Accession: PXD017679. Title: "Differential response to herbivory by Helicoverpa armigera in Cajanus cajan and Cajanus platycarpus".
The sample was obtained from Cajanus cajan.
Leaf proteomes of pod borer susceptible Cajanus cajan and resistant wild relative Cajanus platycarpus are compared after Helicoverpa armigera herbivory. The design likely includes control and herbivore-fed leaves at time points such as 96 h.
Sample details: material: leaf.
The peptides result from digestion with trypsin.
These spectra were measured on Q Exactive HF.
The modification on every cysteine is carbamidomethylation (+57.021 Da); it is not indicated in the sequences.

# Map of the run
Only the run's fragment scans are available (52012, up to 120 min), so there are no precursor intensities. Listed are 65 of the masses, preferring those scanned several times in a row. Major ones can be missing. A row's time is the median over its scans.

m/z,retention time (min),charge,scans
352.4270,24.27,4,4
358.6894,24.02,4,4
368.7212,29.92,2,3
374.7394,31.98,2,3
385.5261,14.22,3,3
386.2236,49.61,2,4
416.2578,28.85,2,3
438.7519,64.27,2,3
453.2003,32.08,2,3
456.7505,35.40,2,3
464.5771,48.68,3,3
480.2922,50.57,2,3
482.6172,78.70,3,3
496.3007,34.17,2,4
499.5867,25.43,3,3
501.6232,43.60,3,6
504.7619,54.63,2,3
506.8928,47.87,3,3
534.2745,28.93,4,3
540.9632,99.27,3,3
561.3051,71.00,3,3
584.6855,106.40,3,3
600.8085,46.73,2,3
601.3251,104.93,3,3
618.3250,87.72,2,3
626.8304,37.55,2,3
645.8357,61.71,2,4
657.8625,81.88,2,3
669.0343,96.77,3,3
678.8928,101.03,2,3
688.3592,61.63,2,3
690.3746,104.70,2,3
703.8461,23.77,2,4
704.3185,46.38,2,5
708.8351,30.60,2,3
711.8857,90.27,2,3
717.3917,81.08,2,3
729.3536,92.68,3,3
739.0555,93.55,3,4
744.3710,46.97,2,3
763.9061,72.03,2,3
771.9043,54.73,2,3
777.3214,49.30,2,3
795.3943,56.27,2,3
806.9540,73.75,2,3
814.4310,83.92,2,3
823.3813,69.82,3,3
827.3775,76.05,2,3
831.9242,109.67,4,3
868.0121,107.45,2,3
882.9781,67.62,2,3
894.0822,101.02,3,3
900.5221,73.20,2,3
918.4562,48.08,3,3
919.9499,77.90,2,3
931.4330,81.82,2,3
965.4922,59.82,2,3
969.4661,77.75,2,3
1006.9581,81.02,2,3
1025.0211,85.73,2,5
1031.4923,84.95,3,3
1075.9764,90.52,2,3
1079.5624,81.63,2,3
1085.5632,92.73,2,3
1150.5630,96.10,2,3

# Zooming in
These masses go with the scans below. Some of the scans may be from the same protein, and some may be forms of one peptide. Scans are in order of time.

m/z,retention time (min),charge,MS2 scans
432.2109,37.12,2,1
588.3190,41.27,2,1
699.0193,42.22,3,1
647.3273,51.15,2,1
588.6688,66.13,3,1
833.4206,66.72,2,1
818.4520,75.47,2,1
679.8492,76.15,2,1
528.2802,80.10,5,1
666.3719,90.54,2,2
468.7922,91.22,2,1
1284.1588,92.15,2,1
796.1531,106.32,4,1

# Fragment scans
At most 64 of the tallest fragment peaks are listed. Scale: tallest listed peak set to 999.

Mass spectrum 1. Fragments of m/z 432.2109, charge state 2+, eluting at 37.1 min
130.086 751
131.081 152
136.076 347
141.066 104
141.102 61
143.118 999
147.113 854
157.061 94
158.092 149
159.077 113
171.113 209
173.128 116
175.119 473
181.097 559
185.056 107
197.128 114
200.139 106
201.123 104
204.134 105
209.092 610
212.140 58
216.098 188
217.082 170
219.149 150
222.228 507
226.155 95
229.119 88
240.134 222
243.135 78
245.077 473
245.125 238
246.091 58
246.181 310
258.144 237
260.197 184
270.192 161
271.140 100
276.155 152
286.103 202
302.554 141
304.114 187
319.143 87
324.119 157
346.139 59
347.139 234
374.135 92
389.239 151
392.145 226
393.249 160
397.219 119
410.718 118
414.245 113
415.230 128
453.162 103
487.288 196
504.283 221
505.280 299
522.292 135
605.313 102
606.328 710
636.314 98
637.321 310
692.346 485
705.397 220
What each peak is:
mz,ion
147.113,y(1) +K
246.181,y(2) +V
393.249,y(3) +F
522.292,y(4) +E
637.321,y(5) +D
130.086,y(1)-NH3
504.283,y(4)-H2O
209.092,b(2)-H2O
324.119,b(3)-H2O
453.162,b(4)-H2O
374.135,DEF-H2O internal
392.145,DEF internal
Suggested sequence: EPDEFVK
Match probability: 90%

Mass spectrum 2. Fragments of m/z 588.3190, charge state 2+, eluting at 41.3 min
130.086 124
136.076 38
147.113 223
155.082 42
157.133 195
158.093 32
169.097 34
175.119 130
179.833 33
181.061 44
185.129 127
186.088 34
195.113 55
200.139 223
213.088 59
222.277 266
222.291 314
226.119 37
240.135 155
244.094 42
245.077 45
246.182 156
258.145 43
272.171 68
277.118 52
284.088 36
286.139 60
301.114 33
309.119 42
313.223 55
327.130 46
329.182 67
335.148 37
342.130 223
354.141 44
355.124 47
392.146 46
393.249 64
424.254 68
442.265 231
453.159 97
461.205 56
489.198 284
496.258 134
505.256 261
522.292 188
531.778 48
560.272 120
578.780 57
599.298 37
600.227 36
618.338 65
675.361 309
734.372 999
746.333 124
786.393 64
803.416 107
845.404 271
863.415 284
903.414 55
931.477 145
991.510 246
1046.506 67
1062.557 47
Relative to scan 1, the neutral mass is about 312.22 Da heavier. Recurring here: that scan's y(1), y(2), y(3) and y(4).
What each peak is:
mz,ion
147.113,y(1) +K
246.182,y(2) +V
393.249,y(3) +F
522.292,y(4) +E
734.372,y(6) +PD
863.415,y(7) +E
991.510,y(8) +K
496.258,y(8)^2+
531.778,y(9)^2+ +A
185.129,b(2) +LA
313.223,b(3) +K
442.265,b(4) +E
130.086,y(1)-NH3
845.404,y(7)-H2O
424.254,b(4)-H2O
157.133,a(2)
200.139,AK internal
213.088,PD internal
240.135,KE-H2O internal
245.077,DE internal
258.145,KE internal
277.118,EF internal
329.182,AKE internal
342.130,EPD internal
392.146,DEF internal
489.198,PDEF internal
Suggested sequence: LAKEPDEFVK
Match probability: 99%

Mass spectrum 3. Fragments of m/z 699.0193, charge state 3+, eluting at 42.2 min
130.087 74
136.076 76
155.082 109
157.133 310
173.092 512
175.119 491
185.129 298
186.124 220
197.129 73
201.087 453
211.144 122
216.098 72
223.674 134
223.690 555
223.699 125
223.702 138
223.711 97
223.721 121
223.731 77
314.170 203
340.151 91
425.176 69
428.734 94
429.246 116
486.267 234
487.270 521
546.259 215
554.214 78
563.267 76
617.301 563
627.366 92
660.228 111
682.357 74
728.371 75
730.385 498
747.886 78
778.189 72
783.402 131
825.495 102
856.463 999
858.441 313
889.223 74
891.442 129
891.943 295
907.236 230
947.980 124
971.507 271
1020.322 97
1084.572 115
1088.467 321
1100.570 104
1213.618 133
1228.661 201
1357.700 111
What each peak is:
mz,ion
175.119,y(1) +R
546.259,y(4) +QQD
617.301,y(5) +A
730.385,y(6) +L
858.441,y(7) +Q
486.267,y(8)^2+ +L
1100.570,y(9) +E
1228.661,y(10) +K
1357.700,y(11) +E
747.886,y(12)^2+ +H
783.402,y(13)^2+ +A
891.442,y(15)^2+ +SE
947.980,y(16)^2+ +I
201.087,b(2) +AE
314.170,b(3) +I
173.092,a(2)
425.176,SEAH internal
Suggested sequence: AEISEAHEKELQLAQQDR
Match probability: 99%

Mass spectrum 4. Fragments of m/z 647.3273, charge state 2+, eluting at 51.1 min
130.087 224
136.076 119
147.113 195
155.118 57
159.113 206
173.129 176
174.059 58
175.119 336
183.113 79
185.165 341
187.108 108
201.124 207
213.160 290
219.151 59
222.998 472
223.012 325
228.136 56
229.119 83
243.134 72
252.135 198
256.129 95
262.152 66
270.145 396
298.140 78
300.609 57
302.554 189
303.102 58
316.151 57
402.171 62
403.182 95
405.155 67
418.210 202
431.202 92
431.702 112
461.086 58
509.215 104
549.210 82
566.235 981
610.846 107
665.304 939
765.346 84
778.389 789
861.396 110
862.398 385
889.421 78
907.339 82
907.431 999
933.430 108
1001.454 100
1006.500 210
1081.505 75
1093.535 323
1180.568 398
What each peak is:
mz,ion
175.119,y(1) +R
262.152,y(2) +S
509.215,y(4) +SC
566.235,y(5) +G
665.304,y(6) +V
778.389,y(7) +L
907.431,y(8) +E
1006.500,y(9) +V
1093.535,y(10) +S
1180.568,y(11) +S
201.124,b(2) +IS
405.155,y(3)-NH3
549.210,y(5)-NH3
889.421,y(8)-H2O
183.113,b(2)-H2O
270.145,b(3)-H2O
173.129,a(2)
159.113,SV-CO internal
185.165,LV-CO internal
187.108,SV internal
213.160,LV internal
229.119,VE internal
243.134,EL internal
298.140,SVE-H2O internal
316.151,SVE internal
403.182,SSVE internal
Suggested sequence: ISSVELVGSCSR
Match probability: 99%

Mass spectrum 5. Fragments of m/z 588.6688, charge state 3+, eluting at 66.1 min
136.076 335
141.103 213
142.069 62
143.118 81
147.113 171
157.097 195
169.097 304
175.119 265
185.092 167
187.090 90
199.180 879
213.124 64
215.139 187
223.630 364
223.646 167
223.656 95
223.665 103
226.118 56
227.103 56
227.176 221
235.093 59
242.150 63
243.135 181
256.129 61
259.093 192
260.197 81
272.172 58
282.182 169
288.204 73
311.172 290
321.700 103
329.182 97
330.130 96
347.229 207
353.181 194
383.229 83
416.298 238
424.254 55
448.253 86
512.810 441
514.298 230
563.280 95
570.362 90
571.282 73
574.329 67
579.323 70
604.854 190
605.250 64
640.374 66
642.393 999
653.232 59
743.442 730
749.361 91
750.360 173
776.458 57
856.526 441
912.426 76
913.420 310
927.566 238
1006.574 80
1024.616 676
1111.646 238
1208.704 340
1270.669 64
What each peak is:
mz,ion
147.113,y(1) +K
416.298,y(3) +LR
642.393,y(5) +PE
321.700,y(5)^2+
743.442,y(6) +T
856.526,y(7) +L
927.566,y(8) +A
1024.616,y(9) +P
512.810,y(9)^2+
1111.646,y(10) +S
1208.704,y(11) +P
604.854,y(11)^2+
640.374,y(12)^2+ +A
227.176,b(2) +LL
199.180,a(2)
141.103,AP-CO internal
157.097,PS-CO internal
169.097,AP internal
185.092,PS internal
215.139,LT internal
227.103,PE internal
243.135,LE internal
256.129,APS internal
259.093,EE internal
282.182,PAL internal
330.130,EEA internal
353.181,APSP internal
383.229,PALT internal
Suggested sequence: LLEEAPSPALTPELRK
Match probability: 99%

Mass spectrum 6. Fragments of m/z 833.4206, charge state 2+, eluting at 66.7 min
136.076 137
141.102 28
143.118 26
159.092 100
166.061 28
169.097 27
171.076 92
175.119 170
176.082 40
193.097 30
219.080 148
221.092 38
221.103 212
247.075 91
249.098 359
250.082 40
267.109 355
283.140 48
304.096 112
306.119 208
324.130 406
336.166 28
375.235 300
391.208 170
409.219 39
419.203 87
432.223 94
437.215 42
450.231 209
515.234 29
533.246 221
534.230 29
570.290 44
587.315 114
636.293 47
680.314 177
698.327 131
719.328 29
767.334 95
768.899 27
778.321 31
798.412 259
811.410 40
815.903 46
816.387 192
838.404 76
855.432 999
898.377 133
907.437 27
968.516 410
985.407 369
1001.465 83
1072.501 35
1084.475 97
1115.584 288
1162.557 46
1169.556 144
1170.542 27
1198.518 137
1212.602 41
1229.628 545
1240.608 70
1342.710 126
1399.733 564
What each peak is:
mz,ion
175.119,y(1) +R
375.235,y(3) +SI
587.315,y(5) +PD
798.412,y(7) +PN
855.432,y(8) +G
968.516,y(9) +I
1115.584,y(10) +F
1229.628,y(11) +N
1342.710,y(12) +I
1399.733,y(13) +G
768.899,y(14)^2+ +H
267.109,b(2) +EH
324.130,b(3) +G
437.215,b(4) +I
698.327,b(6) +NF
811.410,b(7) +I
570.290,y(5)-NH3
838.404,y(8)-NH3
1212.602,y(11)-NH3
249.098,b(2)-H2O
306.119,b(3)-H2O
419.203,b(4)-H2O
533.246,b(5)-H2O
534.230,b(5)-NH3
680.314,b(6)-H2O
409.219,a(4)
432.223,GINF internal
Suggested sequence: EHGINFIGPNPDSIR
Match probability: 99%

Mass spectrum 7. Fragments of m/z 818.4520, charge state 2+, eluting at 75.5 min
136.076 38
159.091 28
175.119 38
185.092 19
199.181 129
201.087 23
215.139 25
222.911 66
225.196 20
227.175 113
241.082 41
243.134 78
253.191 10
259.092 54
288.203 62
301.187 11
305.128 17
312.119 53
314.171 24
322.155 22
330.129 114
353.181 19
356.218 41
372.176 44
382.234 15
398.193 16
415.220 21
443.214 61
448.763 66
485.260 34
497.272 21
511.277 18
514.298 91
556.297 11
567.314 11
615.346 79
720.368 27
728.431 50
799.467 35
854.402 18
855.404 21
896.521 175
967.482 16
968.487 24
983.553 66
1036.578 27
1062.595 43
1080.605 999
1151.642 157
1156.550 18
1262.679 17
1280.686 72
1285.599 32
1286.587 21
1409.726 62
Against scan 5, the neutral mass is about 128.10 Da lighter. Recurring here: scan 5's b(2). Moved by the same mass: that scan's y(3) to 288.203 (y(2) here), y(5) to 514.298 (y(4) here), y(6) to 615.346 (y(5) here), y(7) to 728.431 (y(6) here), y(8) to 799.467 (y(7) here).
What each peak is:
mz,ion
175.119,y(1) +R
288.203,y(2) +L
514.298,y(4) +PE
615.346,y(5) +T
728.431,y(6) +L
799.467,y(7) +A
896.521,y(8) +P
448.763,y(8)^2+
983.553,y(9) +S
1080.605,y(10) +P
1151.642,y(11) +A
1280.686,y(12) +E
1409.726,y(13) +E
227.175,b(2) +LL
356.218,b(3) +E
485.260,b(4) +E
556.297,b(5) +A
497.272,y(4)-NH3
1062.595,y(10)-H2O
567.314,y(11)-H2O^2+
1262.679,y(12)-H2O
199.181,a(2)
185.092,PS internal
201.087,EA internal
215.139,LT internal
241.082,EE-H2O internal
243.134,LE internal
259.092,EE internal
312.119,EEA-H2O internal
330.129,EEA internal
353.181,APSP internal
372.176,LEE internal
443.214,LEEA internal
Suggested sequence: LLEEAPSPALTPELR
Match probability: 99%

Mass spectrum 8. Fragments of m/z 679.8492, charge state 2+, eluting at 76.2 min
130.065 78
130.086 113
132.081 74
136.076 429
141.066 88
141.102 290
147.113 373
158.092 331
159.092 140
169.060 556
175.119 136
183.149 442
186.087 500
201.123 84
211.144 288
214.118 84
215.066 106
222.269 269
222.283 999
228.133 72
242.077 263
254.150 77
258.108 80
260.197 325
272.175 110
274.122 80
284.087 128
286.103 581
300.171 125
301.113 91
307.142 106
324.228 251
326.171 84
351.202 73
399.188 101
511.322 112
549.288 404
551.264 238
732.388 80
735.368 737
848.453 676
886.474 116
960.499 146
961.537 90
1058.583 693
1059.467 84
What each peak is:
mz,ion
147.113,y(1) +K
260.197,y(2) +I
549.288,y(5) +SSD
735.368,y(6) +W
848.453,y(7) +L
961.537,y(8) +I
1058.583,y(9) +P
186.087,b(2) +NA
301.113,b(3) +D
130.086,y(1)-NH3
169.060,b(2)-NH3
284.087,b(3)-NH3
158.092,a(2)
183.149,PI-CO internal
211.144,PI internal
272.175,LW-CO internal
300.171,LW internal
324.228,PIL internal
326.171,DPI internal
159.092,Imm-W
Suggested sequence: NADPILWSSDIK
Match probability: 99%

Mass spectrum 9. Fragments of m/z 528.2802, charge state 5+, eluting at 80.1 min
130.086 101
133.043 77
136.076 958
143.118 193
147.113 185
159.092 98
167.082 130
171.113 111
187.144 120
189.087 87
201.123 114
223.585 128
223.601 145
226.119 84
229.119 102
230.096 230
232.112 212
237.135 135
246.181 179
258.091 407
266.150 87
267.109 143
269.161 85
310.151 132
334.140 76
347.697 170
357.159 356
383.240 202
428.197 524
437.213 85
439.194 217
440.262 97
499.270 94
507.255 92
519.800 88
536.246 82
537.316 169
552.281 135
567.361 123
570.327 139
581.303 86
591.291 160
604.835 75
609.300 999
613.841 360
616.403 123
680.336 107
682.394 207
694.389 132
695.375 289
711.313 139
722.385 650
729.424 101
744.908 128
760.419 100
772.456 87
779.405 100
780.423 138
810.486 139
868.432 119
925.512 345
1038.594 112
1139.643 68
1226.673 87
What each peak is:
mz,ion
147.113,y(1) +K
246.181,y(2) +V
383.240,y(3) +H
567.361,y(5) +AL
682.394,y(6) +D
810.486,y(7) +K
925.512,y(8) +D
1038.594,y(9) +I
519.800,y(9)^2+
1139.643,y(10) +T
570.327,y(10)^2+
1226.673,y(11) +S
613.841,y(11)^2+
695.375,y(12)^2+ +Y
744.908,y(13)^2+ +V
780.423,y(14)^2+ +A
310.151,b(3) +TAH
439.194,b(4) +E
552.281,b(5) +L
609.300,b(6) +G
722.385,b(7) +I
130.086,y(1)-NH3
604.835,y(11)-H2O^2+
591.291,b(6)-H2O
581.303,a(6)
694.389,a(7)
143.118,LG-CO internal
171.113,LG internal
189.087,ST internal
201.123,ID-CO internal
229.119,ID internal
230.096,PC-CO internal
237.135,HV internal
258.091,PC internal
267.109,HE internal
357.159,PCV internal
428.197,GIPC internal
437.213,HELG internal
133.043,Imm-C(cam)
136.076,Imm-Y
Suggested sequence: TAHELGIPCVAVYSTIDKDALHVK
Match probability: 99%

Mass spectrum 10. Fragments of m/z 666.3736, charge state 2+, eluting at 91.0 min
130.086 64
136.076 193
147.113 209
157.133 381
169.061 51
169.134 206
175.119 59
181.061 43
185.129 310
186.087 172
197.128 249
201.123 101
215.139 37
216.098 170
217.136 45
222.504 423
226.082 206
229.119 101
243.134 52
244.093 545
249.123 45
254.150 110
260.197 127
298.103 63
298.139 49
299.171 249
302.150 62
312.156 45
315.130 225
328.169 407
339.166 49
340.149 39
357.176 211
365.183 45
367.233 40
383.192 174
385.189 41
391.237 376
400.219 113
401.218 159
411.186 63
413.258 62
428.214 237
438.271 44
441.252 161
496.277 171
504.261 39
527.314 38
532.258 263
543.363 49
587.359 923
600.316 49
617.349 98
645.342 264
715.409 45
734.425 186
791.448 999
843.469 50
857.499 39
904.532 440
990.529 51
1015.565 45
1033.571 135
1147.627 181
What each peak is:
mz,ion
147.113,y(1) +K
260.197,y(2) +I
391.237,y(3) +M
587.359,y(5) +PV
734.425,y(6) +F
791.448,y(7) +G
904.532,y(8) +I
1033.571,y(9) +E
1147.627,y(10) +N
185.129,b(2) +LA
299.171,b(3) +N
428.214,b(4) +E
130.086,y(1)-NH3
1015.565,y(9)-H2O
411.186,b(4)-NH3
157.133,a(2)
400.219,a(4)
169.134,PV-CO internal
186.087,AN internal
197.128,PV internal
215.139,EI-CO internal
216.098,NE-CO internal
226.082,NE-H2O internal
243.134,EI internal
244.093,NE internal
302.150,GFP internal
315.130,ANE internal
328.169,PVM internal
339.166,NEI-H2O internal
357.176,NEI internal
401.218,GFPV internal
441.252,PVMI internal
Suggested sequence: LANEIGFPVMIK
Match probability: 99%

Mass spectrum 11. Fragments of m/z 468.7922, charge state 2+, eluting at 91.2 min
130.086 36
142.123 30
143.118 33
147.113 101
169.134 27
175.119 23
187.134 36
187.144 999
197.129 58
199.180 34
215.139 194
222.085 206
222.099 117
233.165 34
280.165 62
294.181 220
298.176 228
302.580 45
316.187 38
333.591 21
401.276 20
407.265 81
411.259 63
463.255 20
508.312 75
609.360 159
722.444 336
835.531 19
What each peak is:
mz,ion
147.113,y(1) +K
294.181,y(2) +F
407.265,y(3) +L
508.312,y(4) +T
609.360,y(5) +T
722.444,y(6) +L
835.531,y(7) +L
215.139,b(2) +TL
130.086,y(1)-NH3
197.129,b(2)-H2O
411.259,b(4)-H2O
187.144,a(2)
298.176,LTT-H2O internal
316.187,LTT internal
463.255,TTLF internal
Suggested sequence: TLLTTLFK
Match probability: 99%

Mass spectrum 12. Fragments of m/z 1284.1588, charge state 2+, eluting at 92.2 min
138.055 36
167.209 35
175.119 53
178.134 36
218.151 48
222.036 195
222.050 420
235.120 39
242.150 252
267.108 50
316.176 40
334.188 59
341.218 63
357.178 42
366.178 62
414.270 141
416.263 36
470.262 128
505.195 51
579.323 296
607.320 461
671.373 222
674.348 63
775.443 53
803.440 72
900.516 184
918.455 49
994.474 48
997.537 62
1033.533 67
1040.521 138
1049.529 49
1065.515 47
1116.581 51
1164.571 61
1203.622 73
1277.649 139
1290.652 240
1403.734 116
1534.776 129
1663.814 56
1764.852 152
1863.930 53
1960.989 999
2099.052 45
What each peak is:
mz,ion
175.119,y(1) +R
416.263,y(3) +QI
674.348,y(5) +EE
900.516,y(7) +LI
1116.581,y(9) +TD
1203.622,y(10) +S
1290.652,y(11) +S
1403.734,y(12) +I
1534.776,y(13) +M
1663.814,y(14) +E
1764.852,y(15) +T
1863.930,y(16) +V
1960.989,y(17) +P
1049.529,y(18)^2+ +H
242.150,b(2) +IQ
341.218,b(3) +V
470.262,b(4) +E
607.320,b(5) +H
803.440,b(7) +PV
1033.533,b(9) +TE
1164.571,b(10) +M
1277.649,b(11) +I
997.537,y(8)-H2O
1040.521,y(18)-H2O^2+
579.323,a(5)
775.443,a(7)
235.120,HP internal
267.108,EH internal
334.188,HPV internal
357.178,QVE internal
366.178,VEH internal
Suggested sequence: IQVEHPVTEMISSTDLIEEQIR
Match probability: 99%

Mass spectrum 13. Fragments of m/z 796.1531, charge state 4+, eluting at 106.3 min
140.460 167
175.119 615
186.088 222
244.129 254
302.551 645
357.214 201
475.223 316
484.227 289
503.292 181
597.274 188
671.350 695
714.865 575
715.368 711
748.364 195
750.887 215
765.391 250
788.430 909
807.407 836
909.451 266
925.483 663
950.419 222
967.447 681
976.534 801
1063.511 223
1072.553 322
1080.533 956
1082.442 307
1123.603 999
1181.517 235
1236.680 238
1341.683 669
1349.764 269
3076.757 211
What each peak is: nothing assigned
Suggested sequence: no peptide assigned

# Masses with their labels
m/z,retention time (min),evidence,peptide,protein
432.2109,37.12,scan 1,EPDEFVK,Biotin carboxylase (A0A151TKK0)
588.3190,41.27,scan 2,LAKEPDEFVK,Biotin carboxylase (A0A151TKK0)
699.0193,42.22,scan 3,AEISEAHEKELQLAQQDR,Heat shock 70 kDa protein 4L (A0A151SBP1)
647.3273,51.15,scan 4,ISSVELVGSCSR,Heat shock 70 kDa protein 4L (A0A151SBP1)
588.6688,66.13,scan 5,LLEEAPSPALTPELRK,Biotin carboxylase (A0A151TKK0)
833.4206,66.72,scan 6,EHGINFIGPNPDSIR,Biotin carboxylase (A0A151TKK0)
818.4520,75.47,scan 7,LLEEAPSPALTPELR,Biotin carboxylase (A0A151TKK0)
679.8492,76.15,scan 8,NADPILWSSDIK,Heat shock 70 kDa protein 4L (A0A151SBP1)
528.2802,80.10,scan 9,TAHELGIPCVAVYSTIDKDALHVK,Biotin carboxylase (A0A151TKK0)
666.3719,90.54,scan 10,LANEIGFPVMIK,Biotin carboxylase (A0A151TKK0)
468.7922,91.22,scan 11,TLLTTLFK,Heat shock 70 kDa protein 4L (A0A151SBP1)
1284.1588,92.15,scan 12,IQVEHPVTEMISSTDLIEEQIR,Biotin carboxylase (A0A151TKK0)
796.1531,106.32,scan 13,unknown,-

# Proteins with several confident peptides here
- Scans 1, 2, 5, 6, 7, 9, 10 and 12: 8 peptides of Biotin carboxylase (KK1_023892, A0A151TKK0). These scans cover residues 71-94, 148-162, 198-209, 221-230, 289-304 and 344-365 of its 520 residues.
- Scans 3, 4, 8 and 11: 4 peptides of Heat shock 70 kDa protein 4L (KK1_025965, A0A151SBP1). These scans cover residues 291-302, 308-315, 529-546 and 684-695 of its 736 residues.